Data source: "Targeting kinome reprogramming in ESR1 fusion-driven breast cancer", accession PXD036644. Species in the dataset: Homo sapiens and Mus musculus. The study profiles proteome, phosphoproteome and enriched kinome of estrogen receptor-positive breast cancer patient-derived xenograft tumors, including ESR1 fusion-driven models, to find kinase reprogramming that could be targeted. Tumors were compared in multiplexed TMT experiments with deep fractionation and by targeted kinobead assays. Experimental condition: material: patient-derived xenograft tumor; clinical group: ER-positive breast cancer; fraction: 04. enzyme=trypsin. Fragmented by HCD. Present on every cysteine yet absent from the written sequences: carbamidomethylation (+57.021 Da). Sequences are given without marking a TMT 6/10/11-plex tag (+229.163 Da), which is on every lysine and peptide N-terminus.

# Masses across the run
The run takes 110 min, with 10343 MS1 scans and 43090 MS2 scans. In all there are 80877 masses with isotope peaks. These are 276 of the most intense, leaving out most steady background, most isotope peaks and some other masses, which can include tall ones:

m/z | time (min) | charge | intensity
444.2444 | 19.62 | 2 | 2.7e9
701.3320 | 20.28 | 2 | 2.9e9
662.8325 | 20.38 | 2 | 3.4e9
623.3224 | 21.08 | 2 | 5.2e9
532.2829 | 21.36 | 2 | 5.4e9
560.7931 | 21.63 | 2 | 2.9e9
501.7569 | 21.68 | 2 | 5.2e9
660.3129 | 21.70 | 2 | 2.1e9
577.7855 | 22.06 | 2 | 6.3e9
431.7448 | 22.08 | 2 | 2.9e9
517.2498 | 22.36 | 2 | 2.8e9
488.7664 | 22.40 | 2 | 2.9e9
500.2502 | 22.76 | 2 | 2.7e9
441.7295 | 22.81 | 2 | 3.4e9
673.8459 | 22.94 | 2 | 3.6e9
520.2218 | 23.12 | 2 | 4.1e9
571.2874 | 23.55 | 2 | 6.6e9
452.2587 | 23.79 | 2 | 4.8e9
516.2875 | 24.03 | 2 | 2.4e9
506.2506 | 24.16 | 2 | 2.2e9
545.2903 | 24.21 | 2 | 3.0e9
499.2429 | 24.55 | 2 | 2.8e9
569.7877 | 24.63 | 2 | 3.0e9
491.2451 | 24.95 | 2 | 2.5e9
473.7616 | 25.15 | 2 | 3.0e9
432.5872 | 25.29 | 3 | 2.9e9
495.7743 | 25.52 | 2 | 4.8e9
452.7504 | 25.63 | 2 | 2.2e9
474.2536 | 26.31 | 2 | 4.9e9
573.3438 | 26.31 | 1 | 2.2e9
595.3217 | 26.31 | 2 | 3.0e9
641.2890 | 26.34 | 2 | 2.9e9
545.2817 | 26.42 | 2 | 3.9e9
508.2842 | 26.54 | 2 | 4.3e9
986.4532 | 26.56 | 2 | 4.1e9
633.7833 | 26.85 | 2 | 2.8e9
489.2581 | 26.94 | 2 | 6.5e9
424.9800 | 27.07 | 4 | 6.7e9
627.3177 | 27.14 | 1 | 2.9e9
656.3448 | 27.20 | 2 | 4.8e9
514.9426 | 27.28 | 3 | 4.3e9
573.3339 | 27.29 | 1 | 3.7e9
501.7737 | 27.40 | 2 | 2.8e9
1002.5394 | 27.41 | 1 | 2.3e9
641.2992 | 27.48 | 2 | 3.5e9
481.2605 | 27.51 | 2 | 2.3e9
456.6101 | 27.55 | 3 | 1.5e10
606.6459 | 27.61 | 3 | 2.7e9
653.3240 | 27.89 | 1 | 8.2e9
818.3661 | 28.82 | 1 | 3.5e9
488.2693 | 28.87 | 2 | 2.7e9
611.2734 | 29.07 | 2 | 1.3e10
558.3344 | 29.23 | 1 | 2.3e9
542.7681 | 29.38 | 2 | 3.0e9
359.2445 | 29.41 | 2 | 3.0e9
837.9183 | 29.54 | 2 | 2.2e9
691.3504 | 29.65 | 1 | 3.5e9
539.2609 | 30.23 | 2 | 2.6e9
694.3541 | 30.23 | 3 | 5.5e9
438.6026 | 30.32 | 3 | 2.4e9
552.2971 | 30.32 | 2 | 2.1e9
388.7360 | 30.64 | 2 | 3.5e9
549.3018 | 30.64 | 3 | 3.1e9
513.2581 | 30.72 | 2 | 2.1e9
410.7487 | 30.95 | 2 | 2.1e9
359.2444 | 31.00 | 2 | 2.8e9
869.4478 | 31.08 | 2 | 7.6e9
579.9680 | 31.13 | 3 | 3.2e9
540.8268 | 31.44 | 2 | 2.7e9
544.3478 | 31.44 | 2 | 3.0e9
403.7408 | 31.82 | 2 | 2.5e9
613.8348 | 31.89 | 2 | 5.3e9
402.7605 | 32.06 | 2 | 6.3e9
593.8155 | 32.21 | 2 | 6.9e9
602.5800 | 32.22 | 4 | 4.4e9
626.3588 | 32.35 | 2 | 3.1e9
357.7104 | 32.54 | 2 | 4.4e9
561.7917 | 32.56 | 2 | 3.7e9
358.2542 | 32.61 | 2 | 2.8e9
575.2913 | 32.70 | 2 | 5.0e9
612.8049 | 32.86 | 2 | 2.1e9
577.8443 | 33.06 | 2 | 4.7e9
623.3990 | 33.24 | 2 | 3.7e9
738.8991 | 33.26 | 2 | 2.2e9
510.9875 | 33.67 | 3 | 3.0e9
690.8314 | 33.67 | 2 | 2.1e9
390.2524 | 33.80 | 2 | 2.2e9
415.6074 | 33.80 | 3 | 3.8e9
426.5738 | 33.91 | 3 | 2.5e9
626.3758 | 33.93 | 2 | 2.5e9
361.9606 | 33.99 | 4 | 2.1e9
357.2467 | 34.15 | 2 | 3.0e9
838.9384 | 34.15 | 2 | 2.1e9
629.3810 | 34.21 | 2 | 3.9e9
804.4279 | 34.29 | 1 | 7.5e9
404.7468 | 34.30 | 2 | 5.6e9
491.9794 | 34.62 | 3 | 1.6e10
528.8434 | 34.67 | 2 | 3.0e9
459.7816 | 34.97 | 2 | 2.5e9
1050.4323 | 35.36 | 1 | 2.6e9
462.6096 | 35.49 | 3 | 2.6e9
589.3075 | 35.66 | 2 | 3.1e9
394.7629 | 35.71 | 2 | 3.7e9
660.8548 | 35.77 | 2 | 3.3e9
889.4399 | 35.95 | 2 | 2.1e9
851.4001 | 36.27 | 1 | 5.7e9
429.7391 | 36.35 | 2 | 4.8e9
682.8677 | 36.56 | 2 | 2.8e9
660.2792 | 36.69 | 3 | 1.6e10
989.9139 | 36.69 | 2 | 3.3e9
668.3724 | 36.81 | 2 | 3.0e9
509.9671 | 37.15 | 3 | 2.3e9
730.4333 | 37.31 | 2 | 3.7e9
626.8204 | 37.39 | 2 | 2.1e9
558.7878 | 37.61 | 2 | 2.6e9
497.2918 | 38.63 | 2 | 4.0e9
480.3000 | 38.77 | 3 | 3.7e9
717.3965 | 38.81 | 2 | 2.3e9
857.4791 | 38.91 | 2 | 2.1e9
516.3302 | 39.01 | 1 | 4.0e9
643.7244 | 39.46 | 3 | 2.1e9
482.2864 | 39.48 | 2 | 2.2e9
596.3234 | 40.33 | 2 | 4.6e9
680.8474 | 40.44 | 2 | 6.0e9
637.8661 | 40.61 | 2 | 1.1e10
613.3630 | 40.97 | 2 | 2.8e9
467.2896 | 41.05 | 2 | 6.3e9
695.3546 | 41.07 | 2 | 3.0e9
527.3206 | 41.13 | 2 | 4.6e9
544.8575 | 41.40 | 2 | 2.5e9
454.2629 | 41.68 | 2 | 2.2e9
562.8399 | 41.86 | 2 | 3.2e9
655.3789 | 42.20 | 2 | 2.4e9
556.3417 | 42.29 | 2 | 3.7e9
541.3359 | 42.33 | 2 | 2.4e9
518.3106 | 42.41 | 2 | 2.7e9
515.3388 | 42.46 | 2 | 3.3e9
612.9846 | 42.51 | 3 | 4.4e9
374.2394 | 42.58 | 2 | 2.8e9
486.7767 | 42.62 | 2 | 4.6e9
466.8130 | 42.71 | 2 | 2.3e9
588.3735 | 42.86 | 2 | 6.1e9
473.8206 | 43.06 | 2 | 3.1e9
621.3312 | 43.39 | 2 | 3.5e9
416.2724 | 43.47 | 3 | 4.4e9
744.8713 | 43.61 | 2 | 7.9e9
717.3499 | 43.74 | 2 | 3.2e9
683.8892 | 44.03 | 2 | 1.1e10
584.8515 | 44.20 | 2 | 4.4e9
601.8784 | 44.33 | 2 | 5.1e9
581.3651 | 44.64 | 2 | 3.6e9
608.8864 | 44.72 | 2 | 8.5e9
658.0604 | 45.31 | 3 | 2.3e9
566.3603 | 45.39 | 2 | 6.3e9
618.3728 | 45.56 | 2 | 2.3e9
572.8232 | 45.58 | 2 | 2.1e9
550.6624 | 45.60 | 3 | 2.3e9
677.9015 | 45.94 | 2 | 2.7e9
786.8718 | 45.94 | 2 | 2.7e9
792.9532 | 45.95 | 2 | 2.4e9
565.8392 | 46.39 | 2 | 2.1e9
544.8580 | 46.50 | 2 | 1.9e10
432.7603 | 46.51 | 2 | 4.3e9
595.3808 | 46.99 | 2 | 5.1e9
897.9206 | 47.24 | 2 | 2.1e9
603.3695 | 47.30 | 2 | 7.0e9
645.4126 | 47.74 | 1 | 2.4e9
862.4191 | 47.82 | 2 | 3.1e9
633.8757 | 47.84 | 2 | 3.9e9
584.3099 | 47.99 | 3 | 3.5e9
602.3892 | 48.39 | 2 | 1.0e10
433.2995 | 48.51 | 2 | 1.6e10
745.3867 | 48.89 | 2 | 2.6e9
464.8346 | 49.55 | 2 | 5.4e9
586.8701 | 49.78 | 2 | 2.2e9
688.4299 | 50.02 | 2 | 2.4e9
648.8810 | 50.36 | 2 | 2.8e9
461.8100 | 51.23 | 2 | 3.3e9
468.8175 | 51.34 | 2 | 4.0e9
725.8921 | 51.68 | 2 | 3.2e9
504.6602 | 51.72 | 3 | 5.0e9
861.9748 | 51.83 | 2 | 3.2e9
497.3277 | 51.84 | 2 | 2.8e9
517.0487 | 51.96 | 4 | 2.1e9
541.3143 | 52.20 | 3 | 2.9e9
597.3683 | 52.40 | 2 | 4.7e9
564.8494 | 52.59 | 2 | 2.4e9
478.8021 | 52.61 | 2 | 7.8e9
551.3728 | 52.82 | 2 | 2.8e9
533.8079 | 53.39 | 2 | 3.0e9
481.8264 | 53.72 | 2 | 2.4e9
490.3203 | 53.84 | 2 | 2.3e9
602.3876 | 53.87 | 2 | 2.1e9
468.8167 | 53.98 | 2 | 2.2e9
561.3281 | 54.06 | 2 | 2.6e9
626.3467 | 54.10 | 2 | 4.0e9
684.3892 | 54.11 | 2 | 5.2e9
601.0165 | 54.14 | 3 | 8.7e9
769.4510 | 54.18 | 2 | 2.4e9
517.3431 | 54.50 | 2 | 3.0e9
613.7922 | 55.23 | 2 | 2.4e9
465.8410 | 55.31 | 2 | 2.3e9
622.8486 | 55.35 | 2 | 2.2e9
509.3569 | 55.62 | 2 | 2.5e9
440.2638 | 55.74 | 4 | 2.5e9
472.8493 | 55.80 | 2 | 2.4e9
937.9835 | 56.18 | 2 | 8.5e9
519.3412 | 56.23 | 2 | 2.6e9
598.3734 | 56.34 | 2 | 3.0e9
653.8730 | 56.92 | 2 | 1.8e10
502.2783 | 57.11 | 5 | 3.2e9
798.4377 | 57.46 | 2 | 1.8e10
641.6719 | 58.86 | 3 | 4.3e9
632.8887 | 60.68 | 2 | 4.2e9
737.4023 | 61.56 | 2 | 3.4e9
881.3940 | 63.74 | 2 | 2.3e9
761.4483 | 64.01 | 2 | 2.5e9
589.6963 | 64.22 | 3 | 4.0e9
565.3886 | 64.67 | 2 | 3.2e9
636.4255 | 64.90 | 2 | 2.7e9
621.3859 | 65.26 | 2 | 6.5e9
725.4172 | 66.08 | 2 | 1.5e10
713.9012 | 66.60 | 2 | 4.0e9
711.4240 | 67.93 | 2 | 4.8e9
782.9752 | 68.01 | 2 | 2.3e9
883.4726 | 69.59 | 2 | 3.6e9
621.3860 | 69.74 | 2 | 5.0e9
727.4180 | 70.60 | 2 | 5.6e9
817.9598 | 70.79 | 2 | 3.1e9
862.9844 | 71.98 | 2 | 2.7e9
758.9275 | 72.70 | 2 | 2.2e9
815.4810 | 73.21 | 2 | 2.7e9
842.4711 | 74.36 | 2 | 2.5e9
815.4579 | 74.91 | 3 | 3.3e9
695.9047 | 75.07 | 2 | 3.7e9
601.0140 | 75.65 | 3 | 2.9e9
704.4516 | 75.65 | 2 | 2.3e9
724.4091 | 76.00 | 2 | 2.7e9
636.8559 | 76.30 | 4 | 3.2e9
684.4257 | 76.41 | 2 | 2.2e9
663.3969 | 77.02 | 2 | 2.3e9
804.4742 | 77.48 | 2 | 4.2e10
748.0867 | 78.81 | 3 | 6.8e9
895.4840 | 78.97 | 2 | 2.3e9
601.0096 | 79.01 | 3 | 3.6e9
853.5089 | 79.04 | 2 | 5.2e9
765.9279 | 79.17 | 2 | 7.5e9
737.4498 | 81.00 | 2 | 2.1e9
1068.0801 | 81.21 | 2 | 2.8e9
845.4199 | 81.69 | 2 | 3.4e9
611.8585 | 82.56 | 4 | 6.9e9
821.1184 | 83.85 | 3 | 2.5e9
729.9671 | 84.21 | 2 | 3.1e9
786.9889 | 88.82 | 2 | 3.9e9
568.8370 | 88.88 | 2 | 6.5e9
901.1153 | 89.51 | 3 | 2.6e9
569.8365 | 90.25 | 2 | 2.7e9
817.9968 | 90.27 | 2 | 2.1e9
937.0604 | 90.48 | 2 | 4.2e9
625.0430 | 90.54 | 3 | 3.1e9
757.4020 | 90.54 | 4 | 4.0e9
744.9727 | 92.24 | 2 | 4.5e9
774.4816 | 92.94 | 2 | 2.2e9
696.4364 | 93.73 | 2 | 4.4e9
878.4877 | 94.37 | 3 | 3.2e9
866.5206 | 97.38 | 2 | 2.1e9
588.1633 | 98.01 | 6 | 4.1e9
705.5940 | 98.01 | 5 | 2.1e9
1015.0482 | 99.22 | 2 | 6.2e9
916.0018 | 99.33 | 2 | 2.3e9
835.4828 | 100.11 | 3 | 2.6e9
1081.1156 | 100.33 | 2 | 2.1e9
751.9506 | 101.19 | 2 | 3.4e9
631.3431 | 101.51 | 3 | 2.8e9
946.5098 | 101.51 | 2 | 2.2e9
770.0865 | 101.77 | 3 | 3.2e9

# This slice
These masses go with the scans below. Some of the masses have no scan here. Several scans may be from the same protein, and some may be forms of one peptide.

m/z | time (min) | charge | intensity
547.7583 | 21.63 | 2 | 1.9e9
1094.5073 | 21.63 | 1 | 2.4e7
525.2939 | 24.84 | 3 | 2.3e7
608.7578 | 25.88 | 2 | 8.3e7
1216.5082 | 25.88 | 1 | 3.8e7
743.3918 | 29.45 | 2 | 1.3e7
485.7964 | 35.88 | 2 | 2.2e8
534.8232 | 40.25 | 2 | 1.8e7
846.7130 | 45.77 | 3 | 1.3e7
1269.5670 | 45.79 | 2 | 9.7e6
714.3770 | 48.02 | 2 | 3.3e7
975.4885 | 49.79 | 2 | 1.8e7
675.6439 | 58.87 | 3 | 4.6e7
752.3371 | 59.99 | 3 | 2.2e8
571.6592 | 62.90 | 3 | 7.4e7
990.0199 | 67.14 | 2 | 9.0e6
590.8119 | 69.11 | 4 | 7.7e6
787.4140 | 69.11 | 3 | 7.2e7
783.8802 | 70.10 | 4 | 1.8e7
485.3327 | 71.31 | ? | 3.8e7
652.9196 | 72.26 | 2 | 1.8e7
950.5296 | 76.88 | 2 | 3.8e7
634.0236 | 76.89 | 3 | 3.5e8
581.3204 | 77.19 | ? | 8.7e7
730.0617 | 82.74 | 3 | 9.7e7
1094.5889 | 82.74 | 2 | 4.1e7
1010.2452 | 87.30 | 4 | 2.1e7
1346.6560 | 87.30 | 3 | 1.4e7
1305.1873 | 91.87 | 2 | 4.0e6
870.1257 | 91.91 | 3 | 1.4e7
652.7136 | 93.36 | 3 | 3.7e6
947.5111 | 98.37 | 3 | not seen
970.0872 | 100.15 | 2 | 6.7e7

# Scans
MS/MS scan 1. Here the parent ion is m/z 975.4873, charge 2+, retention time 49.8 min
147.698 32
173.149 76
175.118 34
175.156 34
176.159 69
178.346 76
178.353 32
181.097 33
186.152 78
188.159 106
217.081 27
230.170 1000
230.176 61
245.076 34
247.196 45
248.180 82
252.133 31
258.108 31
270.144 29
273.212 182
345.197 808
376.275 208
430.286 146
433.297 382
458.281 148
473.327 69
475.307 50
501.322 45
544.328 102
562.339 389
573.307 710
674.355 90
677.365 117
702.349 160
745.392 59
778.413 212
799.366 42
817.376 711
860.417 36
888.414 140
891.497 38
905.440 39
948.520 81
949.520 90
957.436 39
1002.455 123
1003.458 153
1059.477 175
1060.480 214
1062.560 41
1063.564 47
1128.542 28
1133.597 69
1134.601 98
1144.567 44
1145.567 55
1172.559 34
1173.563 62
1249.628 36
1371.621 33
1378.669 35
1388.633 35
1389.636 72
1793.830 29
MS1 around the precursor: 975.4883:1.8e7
Match: DLDEDANGITDEGK - 0.99
What each peak is: 230.170 cleaved tag, 345.197 b1, 817.376 b5, 573.307 b3, 562.339 y3, 433.297 y2, 1060.480 b8 iso1, 778.413 y5, 376.275 y1, 1059.477 b8, 702.349 b4, 1003.458 b7 iso1, 458.281 b2, 430.286 a2, 888.414 b6, 1002.455 b7, 677.365 y4, 544.328 y3-H2O, 674.355 a4, 949.520 y7 iso1, 948.520 y7, 1133.597 y9, 1145.567 a9 iso1, 1063.564 y8 iso1, 1144.567 a9, 799.366 b5-H2O, 1062.560 y8, 891.497 y6, 860.417 a6, 1388.633 b11, 1172.559 b9, 245.076 DE internal, 1371.621 b11-NH3, 217.081 TD internal

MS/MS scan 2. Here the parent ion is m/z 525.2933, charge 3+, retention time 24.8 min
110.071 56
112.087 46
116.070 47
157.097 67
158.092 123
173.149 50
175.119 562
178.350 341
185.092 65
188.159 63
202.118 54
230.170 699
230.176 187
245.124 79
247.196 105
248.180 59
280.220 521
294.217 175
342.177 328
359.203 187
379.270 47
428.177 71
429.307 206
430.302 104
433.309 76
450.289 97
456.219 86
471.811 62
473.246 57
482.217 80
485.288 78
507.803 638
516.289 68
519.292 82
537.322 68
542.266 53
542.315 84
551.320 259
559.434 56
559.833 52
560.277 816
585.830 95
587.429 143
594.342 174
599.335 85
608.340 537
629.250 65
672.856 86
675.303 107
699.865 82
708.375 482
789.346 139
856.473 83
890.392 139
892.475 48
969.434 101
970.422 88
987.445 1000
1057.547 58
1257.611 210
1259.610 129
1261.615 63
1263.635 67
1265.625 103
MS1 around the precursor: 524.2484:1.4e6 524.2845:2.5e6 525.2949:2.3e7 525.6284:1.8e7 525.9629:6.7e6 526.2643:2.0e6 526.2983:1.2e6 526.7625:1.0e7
Match: KPTNDSNPSR - 0.99
What each peak is: 987.445 y9, 560.277 y5, 230.170 cleaved tag, 507.803 b5²⁺, 175.119 y1, 608.340 b7²⁺, 342.177 y3-NH3, 551.320 b6²⁺, 359.203 y3, 294.217 b1²⁺, 587.429 b1, 789.346 y7, 890.392 y8, 158.092 y1-NH3, 675.303 y6, 969.434 y9-H2O, 450.289 b4²⁺, 970.422 y9-NH3, 456.219 y4-NH3, 599.335 b7-H2O²⁺, 542.315 b6-H2O²⁺, 519.292 prec-H2O³⁺, 245.124 y2-NH3, 428.177 PTND internal, 157.097 PS-CO internal, 629.250 PTNDSN internal, 185.092 PS internal, 473.246 y4, 559.434 a1, 542.266 y5-H2O, 112.087 imm(R-NH3)

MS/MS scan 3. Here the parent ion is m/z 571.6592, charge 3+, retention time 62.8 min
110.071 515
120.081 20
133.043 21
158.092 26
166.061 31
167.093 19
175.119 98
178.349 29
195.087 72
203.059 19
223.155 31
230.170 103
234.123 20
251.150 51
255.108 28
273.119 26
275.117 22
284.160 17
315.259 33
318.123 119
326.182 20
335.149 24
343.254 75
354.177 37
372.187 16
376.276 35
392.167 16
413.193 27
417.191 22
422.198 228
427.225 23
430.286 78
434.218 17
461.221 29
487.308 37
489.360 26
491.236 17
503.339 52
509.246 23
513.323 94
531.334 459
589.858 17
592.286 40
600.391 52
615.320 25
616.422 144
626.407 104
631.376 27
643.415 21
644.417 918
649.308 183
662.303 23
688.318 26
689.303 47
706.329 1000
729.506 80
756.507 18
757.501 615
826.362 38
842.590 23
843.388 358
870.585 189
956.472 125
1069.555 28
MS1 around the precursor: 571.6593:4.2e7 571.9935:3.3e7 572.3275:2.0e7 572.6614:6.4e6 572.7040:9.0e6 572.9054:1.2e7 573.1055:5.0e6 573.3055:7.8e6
Match: LSTLILHGGGTVCR - 0.99
What each peak is: 706.329 y7, 644.417 b4, 757.501 b5, 110.071 imm(H), 531.334 b3, 843.388 y8, 422.198 y8²⁺, 870.585 b6, 649.308 y6, 616.422 a4, 956.472 y9, 318.123 y2-NH3, 626.407 b4-H2O, 230.170 cleaved tag, 175.119 y1, 513.323 b3-H2O, 729.506 a5, 430.286 b2, 343.254 b1, 195.087 HG internal, 503.339 a3, 251.150 LH internal, 689.303 y7-NH3, 592.286 y5, 826.362 y8-NH3, 315.259 a1, 223.155 LH-CO internal, 1069.555 y10, 413.193 y8-H2O²⁺, 631.376 b11-H2O²⁺, 158.092 y1-NH3, 688.318 y7-H2O, 273.119 GGGT internal, 335.149 y2, 842.590 a6, 417.191 y3-NH3, 133.043 imm(C(cam)), 167.093 HG-CO internal, 434.218 y3, 589.858 b10²⁺

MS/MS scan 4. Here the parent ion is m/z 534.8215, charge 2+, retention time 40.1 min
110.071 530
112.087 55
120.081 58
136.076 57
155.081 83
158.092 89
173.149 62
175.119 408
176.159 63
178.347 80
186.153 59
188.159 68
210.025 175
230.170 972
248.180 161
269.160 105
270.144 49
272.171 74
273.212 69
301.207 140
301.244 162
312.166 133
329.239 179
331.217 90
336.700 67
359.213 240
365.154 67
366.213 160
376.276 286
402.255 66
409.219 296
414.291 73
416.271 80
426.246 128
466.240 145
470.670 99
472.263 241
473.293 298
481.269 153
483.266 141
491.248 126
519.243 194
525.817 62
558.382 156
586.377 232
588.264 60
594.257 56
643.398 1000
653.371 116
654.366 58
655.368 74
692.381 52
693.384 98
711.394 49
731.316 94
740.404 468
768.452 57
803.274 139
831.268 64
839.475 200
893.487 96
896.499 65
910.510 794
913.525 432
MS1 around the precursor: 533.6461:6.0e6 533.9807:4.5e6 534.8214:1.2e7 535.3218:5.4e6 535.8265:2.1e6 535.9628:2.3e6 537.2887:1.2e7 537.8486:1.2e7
Match: VSGLGPPGR - 0.99
What each peak is: 643.398 b5, 230.170 cleaved tag, 740.404 y8, 175.119 y1, 473.293 b3, 409.219 y4-NH3, 586.377 b4, 329.239 b1, 301.244 a1, 558.382 a4, 466.240 y5-NH3, 483.266 y5, 312.166 y3-NH3, 426.246 y4, 653.371 y7, 158.092 y1-NH3, 416.271 b2, 525.817 prec-H2O²⁺, 112.087 imm(R-NH3)

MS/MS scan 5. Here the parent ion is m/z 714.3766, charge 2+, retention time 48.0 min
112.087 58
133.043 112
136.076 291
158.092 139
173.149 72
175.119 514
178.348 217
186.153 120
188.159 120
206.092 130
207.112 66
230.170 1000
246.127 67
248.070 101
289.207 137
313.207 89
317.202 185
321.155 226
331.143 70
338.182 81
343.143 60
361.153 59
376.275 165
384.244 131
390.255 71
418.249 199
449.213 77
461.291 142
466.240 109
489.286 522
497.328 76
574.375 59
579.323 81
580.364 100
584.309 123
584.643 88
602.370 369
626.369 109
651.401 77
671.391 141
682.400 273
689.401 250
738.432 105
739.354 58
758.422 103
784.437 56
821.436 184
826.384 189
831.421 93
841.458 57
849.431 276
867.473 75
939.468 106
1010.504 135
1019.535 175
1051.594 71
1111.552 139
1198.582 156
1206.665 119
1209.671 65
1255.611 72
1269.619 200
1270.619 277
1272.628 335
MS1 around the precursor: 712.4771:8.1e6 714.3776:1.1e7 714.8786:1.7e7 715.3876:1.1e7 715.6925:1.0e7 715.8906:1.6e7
Match: STAISCIGAYR - 0.99
What each peak is: 230.170 cleaved tag, 489.286 b3, 175.119 y1, 602.370 b4, 136.076 imm(Y), 849.431 b6, 689.401 b5, 321.155 y2-NH3, 418.249 b2, 826.384 y7, 317.202 b1, 821.436 a6, 1019.535 b8, 461.291 a3, 671.391 b5-H2O, 158.092 y1-NH3, 1111.552 y10, 289.207 a1, 1010.504 y9, 133.043 imm(C(cam)), 466.240 y4, 939.468 y8, 248.070 SC internal, 831.421 b6-H2O, 579.323 y5, 338.182 y2, 449.213 y4-NH3, 390.255 a2, 331.143 CIG internal, 343.143 ISC-H2O internal, 361.153 ISC internal, 574.375 a4, 112.087 imm(R-NH3), 739.354 y6

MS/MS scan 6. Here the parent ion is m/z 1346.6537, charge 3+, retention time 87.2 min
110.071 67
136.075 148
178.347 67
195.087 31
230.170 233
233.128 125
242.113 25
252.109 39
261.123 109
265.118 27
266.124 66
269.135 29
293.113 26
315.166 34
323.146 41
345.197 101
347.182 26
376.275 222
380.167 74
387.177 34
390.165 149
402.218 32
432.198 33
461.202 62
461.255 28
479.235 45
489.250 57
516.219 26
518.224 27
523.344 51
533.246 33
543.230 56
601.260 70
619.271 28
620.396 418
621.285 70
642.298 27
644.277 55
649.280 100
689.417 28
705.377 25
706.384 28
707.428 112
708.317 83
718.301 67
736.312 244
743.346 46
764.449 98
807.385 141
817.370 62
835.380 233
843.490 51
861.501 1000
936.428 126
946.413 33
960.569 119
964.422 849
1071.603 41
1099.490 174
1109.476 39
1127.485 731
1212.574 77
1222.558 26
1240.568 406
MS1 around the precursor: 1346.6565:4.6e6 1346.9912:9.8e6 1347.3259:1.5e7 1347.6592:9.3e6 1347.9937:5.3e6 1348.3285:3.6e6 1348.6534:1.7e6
Match: DGSCSVEYIPYEAGTYSLNVTYGGHQVPGSPFK - 0.99
What each peak is: 861.501 y6, 964.422 b7, 1127.485 b8, 620.396 y3, 1240.568 b9, 736.312 b5, 230.170 cleaved tag, 835.380 b6, 376.275 y1, 1099.490 a8, 390.165 PYE internal, 136.075 imm(Y), 807.385 a6, 936.428 a7, 233.128 PY-CO internal, 960.569 y7, 707.428 y4, 261.123 PY internal, 345.197 b1, 649.280 b4, 764.449 y5, 708.317 a5, 1212.574 a9, 380.167 GGHQ internal, 621.285 a4, 718.301 b5-H2O, 110.071 imm(H), 266.124 HQ internal, 817.370 b6-H2O, 461.202 PYEA internal, 489.250 b3, 523.344 y2, 843.490 y6-H2O, 1071.603 y8-NH3, 323.146 GHQ internal, 1109.476 b8-H2O, 252.109 GGH internal, 315.166 SLN internal, 946.413 b7-H2O, 402.218 b2, 195.087 GH internal, 689.417 y4-H2O, 619.271 PYEAGT internal, 461.255 a3, 265.118 TY internal, 518.224 PYEAG internal, 1222.558 b9-H2O, 293.113 EY internal, 242.113 PGS internal

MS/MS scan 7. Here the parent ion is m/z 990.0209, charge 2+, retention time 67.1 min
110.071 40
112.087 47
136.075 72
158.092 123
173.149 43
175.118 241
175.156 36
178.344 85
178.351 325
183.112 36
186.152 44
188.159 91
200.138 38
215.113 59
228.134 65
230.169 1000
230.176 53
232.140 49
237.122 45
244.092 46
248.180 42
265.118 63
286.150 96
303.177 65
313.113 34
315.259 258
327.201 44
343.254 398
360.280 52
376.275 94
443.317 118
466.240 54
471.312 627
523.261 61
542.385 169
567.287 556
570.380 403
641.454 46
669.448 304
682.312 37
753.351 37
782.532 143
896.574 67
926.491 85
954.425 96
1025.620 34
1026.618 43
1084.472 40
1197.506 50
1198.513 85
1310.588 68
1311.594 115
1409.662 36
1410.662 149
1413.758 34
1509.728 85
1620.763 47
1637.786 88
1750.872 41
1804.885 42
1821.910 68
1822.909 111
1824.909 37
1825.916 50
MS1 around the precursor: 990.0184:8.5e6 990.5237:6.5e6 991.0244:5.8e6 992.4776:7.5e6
Match: LQVVLNESNADTYAGR - 0.99
What each peak is: 230.169 cleaved tag, 471.312 b2, 567.287 y5, 570.380 b3, 343.254 b1, 669.448 b4, 315.259 a1, 175.118 y1, 542.385 a3, 782.532 b5, 158.092 y1-NH3, 443.317 a2, 286.150 y3-NH3, 954.425 y9, 136.075 imm(Y), 1310.588 y12, 896.574 b6, 303.177 y3, 228.134 QV internal, 265.118 TY internal, 215.113 y2-NH3, 466.240 y4, 1197.506 y11, 232.140 y2, 112.087 imm(R-NH3), 244.092 NE internal, 641.454 a4, 237.122 TY-CO internal, 327.201 QVV internal, 1026.618 b7 iso1, 200.138 QV-CO internal, 682.312 y6, 753.351 y7, 1409.662 y13, 1025.620 b7

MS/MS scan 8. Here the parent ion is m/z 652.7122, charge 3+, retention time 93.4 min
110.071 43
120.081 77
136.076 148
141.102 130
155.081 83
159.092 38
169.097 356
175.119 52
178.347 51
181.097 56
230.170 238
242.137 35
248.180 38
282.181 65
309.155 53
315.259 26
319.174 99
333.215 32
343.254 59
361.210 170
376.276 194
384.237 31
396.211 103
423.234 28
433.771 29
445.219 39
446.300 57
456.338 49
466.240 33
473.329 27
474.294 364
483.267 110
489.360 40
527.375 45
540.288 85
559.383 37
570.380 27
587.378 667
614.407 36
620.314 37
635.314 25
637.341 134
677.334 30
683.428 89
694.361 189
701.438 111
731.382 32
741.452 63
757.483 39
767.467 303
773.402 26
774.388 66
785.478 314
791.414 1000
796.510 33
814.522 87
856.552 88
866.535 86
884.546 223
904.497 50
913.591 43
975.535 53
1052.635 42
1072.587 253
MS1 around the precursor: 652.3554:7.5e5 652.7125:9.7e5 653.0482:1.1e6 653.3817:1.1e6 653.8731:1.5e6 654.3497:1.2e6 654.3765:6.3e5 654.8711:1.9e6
Match: MILPTVPALPGPGPGPGR - 0.99
What each peak is: 791.414 y9, 587.378 b3, 474.294 b2, 169.097 PA internal, 785.478 b5, 767.467 b5-H2O, 1072.587 y12, 230.170 cleaved tag, 884.546 b6, 694.361 y8, 361.210 b1, 637.341 y7, 141.102 PA-CO internal, 483.267 y5, 396.211 y9²⁺, 319.174 y7²⁺, 856.552 a6, 866.535 b6-H2O, 540.288 y6, 155.081 PG internal, 774.388 y9-NH3, 282.181 PAL internal, 446.300 a2, 309.155 PGPG internal, 975.535 y11, 175.119 y1, 904.497 y10, 1052.635 b8, 757.483 a5, 620.314 y7-NH3, 559.383 a3, 242.137 y5²⁺, 466.240 y5-NH3, 333.215 a1, 677.334 y8-NH3

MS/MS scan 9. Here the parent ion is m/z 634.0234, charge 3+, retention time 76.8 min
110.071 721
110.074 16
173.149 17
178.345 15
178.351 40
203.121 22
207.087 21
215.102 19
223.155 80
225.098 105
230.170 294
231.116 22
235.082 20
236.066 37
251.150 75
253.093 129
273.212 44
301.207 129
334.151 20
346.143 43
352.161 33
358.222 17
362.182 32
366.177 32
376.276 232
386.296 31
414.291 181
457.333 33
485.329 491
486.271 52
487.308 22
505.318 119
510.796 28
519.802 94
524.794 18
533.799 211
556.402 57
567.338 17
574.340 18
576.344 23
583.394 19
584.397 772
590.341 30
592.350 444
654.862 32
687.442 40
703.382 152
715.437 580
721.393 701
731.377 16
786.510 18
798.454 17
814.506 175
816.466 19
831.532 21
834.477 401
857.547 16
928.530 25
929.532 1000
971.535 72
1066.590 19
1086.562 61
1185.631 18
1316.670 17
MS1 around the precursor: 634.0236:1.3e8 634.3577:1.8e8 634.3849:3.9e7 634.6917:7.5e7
Match: ALAVMVDHLESEK - 0.99
What each peak is: 929.532 b7, 584.397 b4, 110.071 imm(H), 721.393 y4, 715.437 b5, 485.329 b3, 592.350 y3, 834.477 y5, 230.170 cleaved tag, 376.276 y1, 533.799 b8²⁺, 414.291 b2, 814.506 b6, 703.382 y4-H2O, 253.093 DH internal, 301.207 b1, 505.318 y2, 225.098 DH-CO internal, 223.155 HL-CO internal, 251.150 HL internal, 971.535 y6, 1086.562 y7, 556.402 a4, 486.271 y6²⁺, 273.212 a1, 346.143 MVD internal, 687.442 a5, 352.161 VDH internal, 457.333 a3, 654.862 b10²⁺, 366.177 DHL internal, 386.296 a2, 590.341 b9²⁺, 487.308 y2-H2O, 203.121 VM-CO internal, 231.116 VM internal, 215.102 VD internal, 816.466 y5-H2O, 1066.590 b8, 786.510 a6, 524.794 b8-H2O²⁺, 1185.631 y8, 574.340 y3-H2O, 1316.670 y9

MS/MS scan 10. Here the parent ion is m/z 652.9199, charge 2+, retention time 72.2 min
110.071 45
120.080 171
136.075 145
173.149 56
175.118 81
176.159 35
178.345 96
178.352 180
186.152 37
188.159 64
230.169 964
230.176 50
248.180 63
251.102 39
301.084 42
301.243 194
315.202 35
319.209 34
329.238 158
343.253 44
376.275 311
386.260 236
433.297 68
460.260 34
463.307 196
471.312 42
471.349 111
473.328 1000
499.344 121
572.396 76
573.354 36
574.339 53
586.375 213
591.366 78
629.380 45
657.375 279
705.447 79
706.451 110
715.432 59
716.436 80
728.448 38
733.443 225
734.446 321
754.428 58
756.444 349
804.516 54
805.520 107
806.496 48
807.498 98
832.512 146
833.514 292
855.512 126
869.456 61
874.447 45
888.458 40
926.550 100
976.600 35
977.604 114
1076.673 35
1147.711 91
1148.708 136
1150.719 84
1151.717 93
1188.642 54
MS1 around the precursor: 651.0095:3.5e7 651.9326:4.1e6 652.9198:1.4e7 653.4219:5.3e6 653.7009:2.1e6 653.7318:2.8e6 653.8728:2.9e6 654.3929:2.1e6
Match: VGISFVPK - 0.99
What each peak is: 473.328 y2, 230.169 cleaved tag, 376.275 y1, 386.260 b2, 733.443 b5, 586.375 b4, 301.243 a1, 120.080 imm(F), 329.238 b1, 832.512 b6, 499.344 b3, 471.349 a3, 705.447 a5, 572.396 y3, 715.432 b5-H2O, 804.516 a6, 806.496 y5, 976.600 y7

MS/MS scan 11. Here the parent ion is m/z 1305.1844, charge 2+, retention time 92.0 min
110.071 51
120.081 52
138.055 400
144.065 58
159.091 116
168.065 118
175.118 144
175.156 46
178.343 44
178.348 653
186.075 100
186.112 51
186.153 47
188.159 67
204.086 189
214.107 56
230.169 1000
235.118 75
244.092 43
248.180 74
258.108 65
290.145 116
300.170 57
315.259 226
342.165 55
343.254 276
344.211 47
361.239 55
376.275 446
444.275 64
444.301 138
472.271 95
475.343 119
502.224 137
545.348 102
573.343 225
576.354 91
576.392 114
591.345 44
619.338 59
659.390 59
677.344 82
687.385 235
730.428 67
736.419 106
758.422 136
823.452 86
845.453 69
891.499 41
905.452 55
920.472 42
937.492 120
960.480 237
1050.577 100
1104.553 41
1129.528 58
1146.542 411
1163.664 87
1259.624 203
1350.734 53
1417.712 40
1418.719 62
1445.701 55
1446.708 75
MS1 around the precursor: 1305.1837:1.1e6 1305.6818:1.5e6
Match: ITENASDADLWLLNSCTVK picked at isotope +1 - 0.99
What each peak is: 230.169 cleaved tag, 376.275 y1, 1146.542 b9, 343.254 b1, 960.480 b7, 687.385 b4, 315.259 a1, 573.343 b3, 1259.624 b10, 444.301 b2, 758.422 b5, 937.492 y6, 475.343 y2, 159.091 imm(W), 576.392 y3, 736.419 y4, 545.348 a3, 1050.577 y7, 1163.664 y8, 823.452 y5, 1446.708 b11 iso1, 845.453 b6, 730.428 a5, 1418.719 a11 iso1, 659.390 a4, 300.170 LW internal, 1445.701 b11, 244.092 EN internal, 920.472 y6-NH3, 1417.712 a11

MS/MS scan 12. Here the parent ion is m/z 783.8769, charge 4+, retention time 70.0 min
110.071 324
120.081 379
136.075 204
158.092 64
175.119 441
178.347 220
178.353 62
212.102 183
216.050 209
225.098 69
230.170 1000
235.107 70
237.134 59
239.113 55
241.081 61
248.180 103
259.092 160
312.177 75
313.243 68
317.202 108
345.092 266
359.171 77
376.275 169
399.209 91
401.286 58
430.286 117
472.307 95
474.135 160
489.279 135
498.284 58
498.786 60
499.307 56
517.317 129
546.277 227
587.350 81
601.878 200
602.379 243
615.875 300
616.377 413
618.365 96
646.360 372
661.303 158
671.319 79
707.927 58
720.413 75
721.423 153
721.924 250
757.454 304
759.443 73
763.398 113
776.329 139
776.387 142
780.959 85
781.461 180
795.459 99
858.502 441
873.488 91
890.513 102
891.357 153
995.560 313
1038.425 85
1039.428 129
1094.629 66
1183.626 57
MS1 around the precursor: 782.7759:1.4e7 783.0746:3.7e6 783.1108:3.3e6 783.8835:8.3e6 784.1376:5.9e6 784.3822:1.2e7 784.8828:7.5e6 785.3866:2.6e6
Match: SLSEINKPNFYNNDFDDDFSHR - 0.99
What each peak is: 230.170 cleaved tag, 175.119 y1, 616.377 b7²⁺ iso1, 120.081 imm(F), 646.360 b4, 110.071 imm(H), 615.875 b7²⁺, 721.924 b9²⁺ iso1, 546.277 y4, 136.075 imm(Y), 661.303 y5, 721.423 b9²⁺, 891.357 y7, 776.329 y6, 517.317 b3, 430.286 b2, 317.202 b1, 618.365 a4, 399.209 y3, 873.488 b6, 1038.425 y8, 359.171 PNF internal, 312.177 y2, 759.443 b5, 158.092 y1-NH3, 499.307 b3-H2O

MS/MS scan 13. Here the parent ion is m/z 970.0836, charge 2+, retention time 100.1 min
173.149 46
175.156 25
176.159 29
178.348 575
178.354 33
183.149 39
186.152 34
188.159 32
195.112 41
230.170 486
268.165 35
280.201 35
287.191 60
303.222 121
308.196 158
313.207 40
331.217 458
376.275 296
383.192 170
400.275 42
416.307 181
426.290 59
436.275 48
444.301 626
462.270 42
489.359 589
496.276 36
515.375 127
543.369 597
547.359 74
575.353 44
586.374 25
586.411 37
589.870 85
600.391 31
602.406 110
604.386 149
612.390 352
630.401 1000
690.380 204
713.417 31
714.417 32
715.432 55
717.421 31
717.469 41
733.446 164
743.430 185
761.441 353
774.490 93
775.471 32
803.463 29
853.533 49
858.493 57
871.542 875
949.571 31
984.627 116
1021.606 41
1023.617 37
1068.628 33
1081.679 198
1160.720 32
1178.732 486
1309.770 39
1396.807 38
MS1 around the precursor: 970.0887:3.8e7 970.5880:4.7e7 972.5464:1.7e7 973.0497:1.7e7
Match: TLVSMPPLPGLDLK - 0.99
What each peak is: 630.401 b4, 871.542 y6, 444.301 b2, 543.369 b3, 489.359 y2, 230.170 cleaved tag, 1178.732 y9, 331.217 b1, 761.441 b5, 612.390 b4-H2O, 376.275 y1, 1081.679 y8, 743.430 b5-H2O, 416.307 a2, 383.192 PGLD internal, 733.446 a5, 308.196 PPL internal, 604.386 y3, 515.375 a3, 303.222 a1, 984.627 y7, 602.406 a4, 774.490 y5, 589.870 y9²⁺, 426.290 b2-H2O, 858.493 b6, 853.533 y6-H2O, 575.353 PPLPGL internal, 462.270 PPLPG internal, 195.112 PP internal, 717.469 y4, 1309.770 y10, 1396.807 y11, 496.276 PGLDL internal, 268.165 LPG internal, 1068.628 b8, 1160.720 y9-H2O, 586.374 y3-H2O

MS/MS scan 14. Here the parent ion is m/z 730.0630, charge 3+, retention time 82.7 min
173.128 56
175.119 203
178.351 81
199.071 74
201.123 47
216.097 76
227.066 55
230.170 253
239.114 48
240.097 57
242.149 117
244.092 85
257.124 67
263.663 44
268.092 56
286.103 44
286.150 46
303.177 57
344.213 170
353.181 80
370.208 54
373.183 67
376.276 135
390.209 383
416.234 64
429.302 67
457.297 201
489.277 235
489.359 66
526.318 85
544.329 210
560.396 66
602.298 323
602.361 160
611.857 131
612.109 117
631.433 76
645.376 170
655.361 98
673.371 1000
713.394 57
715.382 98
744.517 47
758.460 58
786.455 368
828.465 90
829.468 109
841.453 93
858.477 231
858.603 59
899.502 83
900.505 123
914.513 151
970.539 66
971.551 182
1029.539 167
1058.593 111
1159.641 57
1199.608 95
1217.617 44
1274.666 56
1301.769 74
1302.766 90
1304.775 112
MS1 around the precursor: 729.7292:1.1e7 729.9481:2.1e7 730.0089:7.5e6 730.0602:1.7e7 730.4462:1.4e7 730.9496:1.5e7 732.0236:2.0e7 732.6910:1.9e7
Match: NLSELQDTSLQQLVSQR - 0.99
What each peak is: 673.371 b4, 390.209 y3, 786.455 b5, 230.170 cleaved tag, 489.277 y4, 858.477 y7, 544.329 b3, 175.119 y1, 457.297 b2, 344.213 b1, 645.376 a4, 1029.539 b7, 602.361 y5, 914.513 b6, 242.149 LQ internal, 1058.593 y9, 655.361 b4-H2O, 1199.608 b9-H2O, 841.453 y7-NH3, 526.318 b3-H2O, 244.092 QD internal, 216.097 SQ internal, 257.124 QQ internal, 373.183 y3-NH3, 429.302 a2, 758.460 a5, 303.177 y2, 1159.641 y10, 713.394 y6-NH3, 1274.666 y11, 173.128 LS-CO internal, 370.208 LQQ internal, 201.123 LS internal, 286.150 y2-NH3, 1217.617 b9
Further peaks fit a co-eluting peptide: GEADILAALK [z=2] - 376.276 y1, 416.234 b2, 489.359 y2, 560.396 y3, 602.298 b4, 631.433 y4, 715.382 b5, 744.517 y5, 828.465 b6, 899.502 b7, 970.539 b8

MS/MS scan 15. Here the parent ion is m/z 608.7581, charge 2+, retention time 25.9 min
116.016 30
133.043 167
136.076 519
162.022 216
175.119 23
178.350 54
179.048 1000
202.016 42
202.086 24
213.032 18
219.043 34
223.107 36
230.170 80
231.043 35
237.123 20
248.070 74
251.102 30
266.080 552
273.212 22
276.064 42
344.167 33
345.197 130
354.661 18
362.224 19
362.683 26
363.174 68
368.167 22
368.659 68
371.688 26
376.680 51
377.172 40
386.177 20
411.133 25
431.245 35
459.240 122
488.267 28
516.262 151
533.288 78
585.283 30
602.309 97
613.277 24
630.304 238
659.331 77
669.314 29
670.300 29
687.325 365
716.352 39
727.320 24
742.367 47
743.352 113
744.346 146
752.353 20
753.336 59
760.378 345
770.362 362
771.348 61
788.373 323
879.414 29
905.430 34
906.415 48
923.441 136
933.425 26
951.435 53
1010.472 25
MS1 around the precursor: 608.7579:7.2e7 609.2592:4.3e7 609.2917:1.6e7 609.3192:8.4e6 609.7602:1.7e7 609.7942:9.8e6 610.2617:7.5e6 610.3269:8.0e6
Match: DNGNGTYSC - 0.99
What each peak is: 179.048 y1, 266.080 y2, 136.076 imm(Y), 687.325 b5, 770.362 b6-H2O, 760.378 a6, 788.373 b6, 630.304 b4, 133.043 imm(C(cam)), 516.262 b3, 923.441 a7, 345.197 b1, 459.240 b2, 602.309 a4, 230.170 cleaved tag, 659.331 a5, 248.070 y2-H2O, 771.348 b6-NH3, 951.435 b7, 223.107 YS-CO internal, 431.245 a2, 251.102 YS internal, 670.300 b5-NH3, 669.314 b5-H2O, 488.267 a3, 933.425 b7-H2O, 411.133 y3-H2O, 613.277 b4-NH3

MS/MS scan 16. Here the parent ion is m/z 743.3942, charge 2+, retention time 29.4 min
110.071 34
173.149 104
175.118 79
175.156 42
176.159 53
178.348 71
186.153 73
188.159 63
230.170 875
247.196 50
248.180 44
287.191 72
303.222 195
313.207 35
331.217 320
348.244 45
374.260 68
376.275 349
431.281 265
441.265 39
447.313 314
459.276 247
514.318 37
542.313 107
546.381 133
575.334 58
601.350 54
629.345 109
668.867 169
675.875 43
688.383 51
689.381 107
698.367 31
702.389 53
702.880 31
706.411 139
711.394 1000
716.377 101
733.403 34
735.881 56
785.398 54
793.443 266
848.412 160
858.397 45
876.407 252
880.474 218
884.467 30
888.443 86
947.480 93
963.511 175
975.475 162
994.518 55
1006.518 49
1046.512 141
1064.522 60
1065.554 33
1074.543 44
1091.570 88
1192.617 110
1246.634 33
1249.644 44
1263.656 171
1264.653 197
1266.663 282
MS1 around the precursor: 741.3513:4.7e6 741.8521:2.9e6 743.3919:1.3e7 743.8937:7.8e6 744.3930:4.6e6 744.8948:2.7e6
Match: TQM[+15.9949]SSCVAK - 0.99
What each peak is: 711.394 prec-CH4SO²⁺, 230.170 cleaved tag, 376.275 y1, 331.217 b1, 447.313 y2, 793.443 y5, 431.281 a2, 876.407 b6-CH4SO, 459.276 b2, 880.474 y6, 303.222 a1, 963.511 y7-CH4SO, 975.475 b7-CH4SO, 1046.512 b8-CH4SO, 706.411 y4, 546.381 y3, 629.345 b4-CH4SO, 689.381 y4-NH3, 542.313 b3-CH4SO, 716.377 b5-CH4SO, 1091.570 y8-CH4SO, 441.265 b2-H2O

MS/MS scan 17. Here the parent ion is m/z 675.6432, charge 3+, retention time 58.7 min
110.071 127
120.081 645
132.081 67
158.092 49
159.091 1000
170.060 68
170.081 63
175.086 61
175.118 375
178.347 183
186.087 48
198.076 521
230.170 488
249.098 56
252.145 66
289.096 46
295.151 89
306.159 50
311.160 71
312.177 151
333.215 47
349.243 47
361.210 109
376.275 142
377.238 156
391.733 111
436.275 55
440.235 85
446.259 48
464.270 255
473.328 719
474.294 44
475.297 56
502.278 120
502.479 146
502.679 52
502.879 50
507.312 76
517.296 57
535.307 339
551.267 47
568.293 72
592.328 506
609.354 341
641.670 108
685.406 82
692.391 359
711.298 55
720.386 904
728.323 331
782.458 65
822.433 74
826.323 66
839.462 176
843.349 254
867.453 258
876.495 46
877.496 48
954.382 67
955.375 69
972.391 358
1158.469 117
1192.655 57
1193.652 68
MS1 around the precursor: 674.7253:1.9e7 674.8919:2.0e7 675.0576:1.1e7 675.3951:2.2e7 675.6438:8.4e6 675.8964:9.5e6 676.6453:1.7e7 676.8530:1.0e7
Match: FSAGQFWEDCQQHR - 0.99
What each peak is: 159.091 imm(W), 720.386 b5, 120.081 imm(F), 592.328 b4, 230.170 cleaved tag, 175.118 y1, 692.391 a5, 972.391 y7, 535.307 b3, 728.323 y5, 867.453 b6, 464.270 b2, 843.349 y6, 839.462 a6, 377.238 b1, 312.177 y2, 110.071 imm(H), 1158.469 y8, 295.151 y2-NH3, 440.235 y3, 507.312 a3, 568.293 y4, 955.375 y7-NH3, 954.382 y7-H2O, 826.323 y6-NH3, 517.296 b3-H2O, 711.298 y5-NH3, 436.275 a2, 158.092 y1-NH3, 446.259 b2-H2O, 186.087 GQ internal, 349.243 a1, 551.267 y4-NH3, 289.096 CQ internal

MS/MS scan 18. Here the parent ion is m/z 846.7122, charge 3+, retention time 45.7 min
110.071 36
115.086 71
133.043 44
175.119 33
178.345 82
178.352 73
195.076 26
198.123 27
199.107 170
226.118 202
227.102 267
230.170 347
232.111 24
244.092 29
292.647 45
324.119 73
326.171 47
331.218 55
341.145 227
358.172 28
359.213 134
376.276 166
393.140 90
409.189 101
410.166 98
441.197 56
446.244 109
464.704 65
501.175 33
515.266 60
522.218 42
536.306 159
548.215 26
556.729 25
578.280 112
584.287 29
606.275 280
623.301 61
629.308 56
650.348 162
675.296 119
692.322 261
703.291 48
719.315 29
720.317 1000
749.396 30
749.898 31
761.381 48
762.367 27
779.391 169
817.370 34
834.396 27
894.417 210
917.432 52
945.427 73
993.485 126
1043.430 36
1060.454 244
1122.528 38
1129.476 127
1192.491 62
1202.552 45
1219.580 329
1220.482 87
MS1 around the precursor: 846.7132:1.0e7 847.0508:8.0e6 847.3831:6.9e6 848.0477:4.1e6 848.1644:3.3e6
Match: ESCNPQDCVPEVDENCK - 0.99
What each peak is: 720.317 b4, 230.170 cleaved tag, 1219.580 y8, 606.275 b3, 227.102 PE internal, 692.322 a4, 1060.454 b7, 341.145 PQD internal, 894.417 y5, 226.118 PQ internal, 199.107 PE-CO internal, 779.391 y4, 376.276 y1, 650.348 y3, 536.306 y2, 359.213 b1, 993.485 y6, 578.280 a3, 446.244 b2, 1220.482 b8, 945.427 b6, 1192.491 a8, 441.197 PEVD internal, 331.218 a1, 917.432 a6, 761.381 y4-H2O, 703.291 b4-NH3, 326.171 VPE internal, 1202.552 y8-NH3, 133.043 imm(C(cam)), 1122.528 y7, 1043.430 b7-NH3, 817.370 b5, 501.175 PQDC internal, 244.092 QD internal, 198.123 PQ-CO internal, 762.367 y4-NH3

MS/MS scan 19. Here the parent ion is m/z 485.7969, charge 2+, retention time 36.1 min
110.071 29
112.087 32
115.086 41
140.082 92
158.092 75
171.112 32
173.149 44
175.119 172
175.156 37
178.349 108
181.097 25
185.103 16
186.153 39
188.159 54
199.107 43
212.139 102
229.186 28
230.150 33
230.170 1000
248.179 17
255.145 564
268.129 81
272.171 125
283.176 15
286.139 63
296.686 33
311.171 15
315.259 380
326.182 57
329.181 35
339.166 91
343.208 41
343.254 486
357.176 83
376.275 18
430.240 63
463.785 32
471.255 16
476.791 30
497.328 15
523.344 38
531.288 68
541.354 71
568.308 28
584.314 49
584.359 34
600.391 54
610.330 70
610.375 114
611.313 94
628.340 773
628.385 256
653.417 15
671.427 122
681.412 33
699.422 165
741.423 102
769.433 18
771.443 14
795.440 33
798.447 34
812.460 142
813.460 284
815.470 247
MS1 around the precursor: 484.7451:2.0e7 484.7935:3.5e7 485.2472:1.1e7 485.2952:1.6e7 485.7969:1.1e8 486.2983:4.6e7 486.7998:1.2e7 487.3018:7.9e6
Match: LPTSAPR - 0.99
What each peak is: 230.170 cleaved tag, 628.340 y6, 255.145 y2-NH3, 343.254 b1, 315.259 a1, 628.385 b4, 175.119 y1, 699.422 b5, 272.171 y2, 671.427 a5, 610.375 b4-H2O, 611.313 y6-NH3, 357.176 PTSA internal, 268.129 PTS-H2O internal, 158.092 y1-NH3, 541.354 b3, 610.330 y6-H2O, 531.288 y5, 286.139 PTS internal, 430.240 y4, 326.182 y3-NH3, 600.391 a4, 199.107 PT internal, 343.208 y3, 523.344 b3-H2O, 681.412 b5-H2O, 171.112 PT-CO internal, 112.087 imm(R-NH3), 476.791 prec-H2O²⁺, 181.097 PT-H2O internal

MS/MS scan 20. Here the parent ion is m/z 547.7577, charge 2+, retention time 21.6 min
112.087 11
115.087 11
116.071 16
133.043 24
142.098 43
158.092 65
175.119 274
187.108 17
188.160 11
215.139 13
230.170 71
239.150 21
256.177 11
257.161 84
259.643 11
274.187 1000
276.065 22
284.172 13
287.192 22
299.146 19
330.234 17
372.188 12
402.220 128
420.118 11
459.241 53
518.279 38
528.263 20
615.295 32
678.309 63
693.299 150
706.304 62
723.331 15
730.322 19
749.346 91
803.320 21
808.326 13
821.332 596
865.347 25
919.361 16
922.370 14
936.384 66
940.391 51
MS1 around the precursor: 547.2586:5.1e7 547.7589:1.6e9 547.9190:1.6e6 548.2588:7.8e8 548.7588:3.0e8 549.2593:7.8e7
Match: GDGSCDVR - 0.99
What each peak is: 274.187 y2, 821.332 b6, 175.119 y1, 693.299 y6, 402.220 b2, 257.161 y2-NH3, 230.170 cleaved tag, 158.092 y1-NH3, 678.309 a5, 706.304 b5, 459.241 b3, 133.043 imm(C(cam)), 287.192 b1, 276.065 CD internal, 803.320 b6-H2O, 528.263 b4-H2O, 808.326 y7, 372.188 y3-NH3, 420.118 DGSC internal, 256.177 y2-H2O, 112.087 imm(R-NH3)

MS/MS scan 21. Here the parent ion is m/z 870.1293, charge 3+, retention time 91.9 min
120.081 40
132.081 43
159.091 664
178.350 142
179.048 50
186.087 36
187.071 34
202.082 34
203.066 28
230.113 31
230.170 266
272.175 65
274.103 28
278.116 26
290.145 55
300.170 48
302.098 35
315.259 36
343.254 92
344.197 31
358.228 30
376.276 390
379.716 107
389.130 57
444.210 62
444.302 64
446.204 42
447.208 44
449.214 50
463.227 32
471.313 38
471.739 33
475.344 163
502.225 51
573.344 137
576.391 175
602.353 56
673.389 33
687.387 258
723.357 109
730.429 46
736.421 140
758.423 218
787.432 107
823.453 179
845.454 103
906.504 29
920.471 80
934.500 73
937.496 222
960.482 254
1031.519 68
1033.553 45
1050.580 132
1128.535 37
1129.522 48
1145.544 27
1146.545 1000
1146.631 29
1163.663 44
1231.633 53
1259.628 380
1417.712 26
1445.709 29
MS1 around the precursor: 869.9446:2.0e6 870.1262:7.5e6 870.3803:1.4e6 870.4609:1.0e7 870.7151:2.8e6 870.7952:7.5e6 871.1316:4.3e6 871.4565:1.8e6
Match: ITENASDADLWLLNSCTVK - 0.99
What each peak is: 1146.545 b9, 159.091 imm(W), 376.276 y1, 1259.628 b10, 230.170 cleaved tag, 687.387 b4, 960.482 b7, 937.496 y6, 758.423 b5, 823.453 y5, 576.391 y3, 475.344 y2, 736.421 y4, 573.344 b3, 1050.580 y7, 845.454 b6, 343.254 b1, 920.471 y6-NH3, 1031.519 b8, 272.175 LW-CO internal, 444.302 b2, 389.130 SDAD internal, 1231.633 a10, 1129.522 b9-NH3, 300.170 LW internal, 730.429 a5, 1033.553 y7-NH3, 1163.663 y8, 1128.535 b9-H2O, 186.087 NA internal, 315.259 a1, 302.098 DAD internal, 187.071 DA internal, 202.082 NS internal, 1445.709 b11, 1146.631 y8-NH3, 274.103 ASD internal, 203.066 SD internal, 1417.712 a11

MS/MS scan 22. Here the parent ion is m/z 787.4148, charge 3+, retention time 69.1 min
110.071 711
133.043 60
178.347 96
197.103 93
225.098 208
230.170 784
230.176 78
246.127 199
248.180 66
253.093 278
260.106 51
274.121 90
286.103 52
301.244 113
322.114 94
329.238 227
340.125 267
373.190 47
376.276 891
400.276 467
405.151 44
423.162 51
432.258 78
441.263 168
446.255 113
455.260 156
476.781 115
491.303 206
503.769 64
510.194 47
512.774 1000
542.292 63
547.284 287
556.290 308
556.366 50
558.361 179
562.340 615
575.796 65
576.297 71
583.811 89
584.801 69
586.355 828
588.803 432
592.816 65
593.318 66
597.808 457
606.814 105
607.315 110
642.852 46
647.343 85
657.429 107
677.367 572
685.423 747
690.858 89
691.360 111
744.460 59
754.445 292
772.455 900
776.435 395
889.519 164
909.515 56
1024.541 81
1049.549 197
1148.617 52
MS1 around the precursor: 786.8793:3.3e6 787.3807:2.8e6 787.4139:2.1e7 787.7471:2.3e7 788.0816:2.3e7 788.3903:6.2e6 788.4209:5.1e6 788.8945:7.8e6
Match: VAWVSHDSTVCLVDADK - 0.99
What each peak is: 512.774 b7²⁺, 772.455 b5, 376.276 y1, 586.355 b3, 230.170 cleaved tag, 685.423 b4, 110.071 imm(H), 562.340 y3, 677.367 y4, 400.276 b2, 597.808 b9-H2O²⁺, 776.435 y5, 556.290 b8²⁺, 754.445 b5-H2O, 547.284 b8-H2O²⁺, 253.093 HD internal, 340.125 SHD internal, 329.238 b1, 225.098 SH internal, 491.303 y2, 246.127 CL-CO internal, 1049.549 y7, 558.361 a3, 889.519 y6, 455.260 b6²⁺, 446.255 b6-H2O²⁺, 301.244 a1, 607.315 b9²⁺ iso1, 657.429 a4, 606.814 b9²⁺, 322.114 SHD-H2O internal, 197.103 SH-CO internal, 274.121 CL internal, 647.343 b10-H2O²⁺, 1024.541 b7, 503.769 b7-H2O²⁺, 133.043 imm(C(cam)), 744.460 a5, 909.515 b6, 1148.617 y8, 260.106 VC internal, 373.190 WVS internal

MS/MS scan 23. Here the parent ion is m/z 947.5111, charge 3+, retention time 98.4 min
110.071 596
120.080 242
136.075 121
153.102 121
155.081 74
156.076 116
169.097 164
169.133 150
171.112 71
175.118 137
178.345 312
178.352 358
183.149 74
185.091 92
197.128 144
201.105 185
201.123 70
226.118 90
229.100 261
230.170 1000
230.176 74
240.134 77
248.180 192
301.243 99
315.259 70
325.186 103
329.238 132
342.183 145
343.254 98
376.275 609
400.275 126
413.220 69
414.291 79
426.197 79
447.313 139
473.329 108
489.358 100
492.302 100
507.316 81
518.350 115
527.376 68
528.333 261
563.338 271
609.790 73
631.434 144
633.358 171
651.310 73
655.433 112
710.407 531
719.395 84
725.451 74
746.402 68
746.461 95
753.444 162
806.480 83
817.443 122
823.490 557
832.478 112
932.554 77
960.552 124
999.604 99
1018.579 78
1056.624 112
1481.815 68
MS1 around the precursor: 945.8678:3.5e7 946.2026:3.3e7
Match: VYAFLHIPVQSASDSVLM[+15.9949]EMK picked at isotope +1 - 0.85
What each peak is: 230.170 cleaved tag, 376.275 y1, 110.071 imm(H), 823.490 b5, 710.407 b4, 563.338 b3, 120.080 imm(F), 329.238 b1, 960.552 b6, 136.075 imm(Y), 832.478 y5-CH4SO, 325.186 PVQ internal, 492.302 b2, 301.243 a1, 719.395 y4-CH4SO, 507.316 y2, 1018.579 y7-CH4SO, 932.554 a6

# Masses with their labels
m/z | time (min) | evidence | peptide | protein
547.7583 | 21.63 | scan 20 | GDGSCDVR | FLNA (or a close relative)
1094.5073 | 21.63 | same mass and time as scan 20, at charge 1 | GDGSCDVR | FLNA (or a close relative)
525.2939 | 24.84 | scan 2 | KPTNDSNPSR | SPTY2D1
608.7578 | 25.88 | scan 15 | DNGNGTYSC | FLNA
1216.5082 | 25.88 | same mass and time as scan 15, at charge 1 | DNGNGTYSC | FLNA
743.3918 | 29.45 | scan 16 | TQM[+15.9949]SSCVAK | CKAP5
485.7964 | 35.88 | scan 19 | LPTSAPR | CKAP5
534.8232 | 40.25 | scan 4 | VSGLGPPGR | SPTY2D1
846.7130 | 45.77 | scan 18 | ESCNPQDCVPEVDENCK | THSD4
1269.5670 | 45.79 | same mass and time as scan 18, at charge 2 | ESCNPQDCVPEVDENCK | THSD4
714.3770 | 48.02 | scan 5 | STAISCIGAYR | THSD4
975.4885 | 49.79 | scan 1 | DLDEDANGITDEGK | DNTTIP2
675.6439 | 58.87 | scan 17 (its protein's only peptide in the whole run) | FSAGQFWEDCQQHR | SLC27A3 (rests on one peptide)
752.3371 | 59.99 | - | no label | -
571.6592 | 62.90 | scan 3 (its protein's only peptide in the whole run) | LSTLILHGGGTVCR | TERF2IP (rests on one peptide)
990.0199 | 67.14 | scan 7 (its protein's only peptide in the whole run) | LQVVLNESNADTYAGR | SMCHD1 (rests on one peptide)
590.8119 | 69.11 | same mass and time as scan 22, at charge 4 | VAWVSHDSTVCLVDADK | Arpc1b
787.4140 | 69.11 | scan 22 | VAWVSHDSTVCLVDADK | Arpc1b
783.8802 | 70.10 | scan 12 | SLSEINKPNFYNNDFDDDFSHR | DNTTIP2
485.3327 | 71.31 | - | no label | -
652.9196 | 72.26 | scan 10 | VGISFVPK | FLNA
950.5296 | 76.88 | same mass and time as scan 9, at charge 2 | ALAVMVDHLESEK | CKAP5
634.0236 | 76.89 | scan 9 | ALAVMVDHLESEK | CKAP5
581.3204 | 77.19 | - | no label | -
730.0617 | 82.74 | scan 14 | NLSELQDTSLQQLVSQR | DNTTIP2
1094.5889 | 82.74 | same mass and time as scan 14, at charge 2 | NLSELQDTSLQQLVSQR | DNTTIP2
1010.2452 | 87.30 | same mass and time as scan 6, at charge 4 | DGSCSVEYIPYEAGTYSLNVTYGGHQVPGSPFK | FLNA
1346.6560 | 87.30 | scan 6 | DGSCSVEYIPYEAGTYSLNVTYGGHQVPGSPFK | FLNA
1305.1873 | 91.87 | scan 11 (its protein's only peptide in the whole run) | ITENASDADLWLLNSCTVK picked at isotope +1 | CDKAL1 (rests on one peptide)
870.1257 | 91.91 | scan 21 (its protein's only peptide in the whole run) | ITENASDADLWLLNSCTVK | CDKAL1 (rests on one peptide)
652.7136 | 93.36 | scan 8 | MILPTVPALPGPGPGPGR | RFX5
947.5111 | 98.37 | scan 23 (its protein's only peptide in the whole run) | VYAFLHIPVQSASDSVLM[+15.9949]EMK picked at isotope +1 | CDKAL1 (rests on one peptide)
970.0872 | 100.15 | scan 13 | TLVSMPPLPGLDLK | RFX5

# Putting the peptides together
- Scans 1, 12 and 14: 3 peptides of Deoxynucleotidyltransferase terminal-interacting protein 2 (DNTTIP2, Q5QJE6, Homo sapiens). These scans cover residues 251-272, 298-311 and 322-338 of its 756 residues.
- Scans 2 and 4: 2 peptides of Protein SPT2 homolog (SPTY2D1, Q68D10, Homo sapiens). These scans cover residues 417-426 and 479-487 of its 685 residues.
- Scans 5 and 18: 2 peptides of Thrombospondin type-1 domain-containing protein 4 (THSD4, Q6ZMP0, Homo sapiens). These scans cover residues 286-296 and 960-976 of its 1018 residues.
- Scans 6, 10, 15 and 20: 4 peptides of Filamin-A (FLNA, P21333, Homo sapiens). These scans cover residues 627-634, 725-733, 1407-1439 and 2007-2014 of its 2647 residues. 1 of the peptides could also come from a close relative.
- Scans 8 and 13: 2 peptides of DNA-binding protein RFX5 (RFX5, P48382, Homo sapiens). These scans cover residues 168-181 and 383-400 of its 616 residues.
- Scans 9, 16 and 19: 3 peptides of Cytoskeleton-associated protein 5 (CKAP5, Q14008, Homo sapiens). These scans cover residues 221-227, 1198-1206 and 1223-1235 of its 2032 residues.
- Scans 11, 21 and 23: 2 peptides of Threonylcarbamoyladenosine tRNA methylthiotransferase (CDKAL1, Q5VV42, Homo sapiens). These scans cover residues 94-112 and 314-334 of its 579 residues.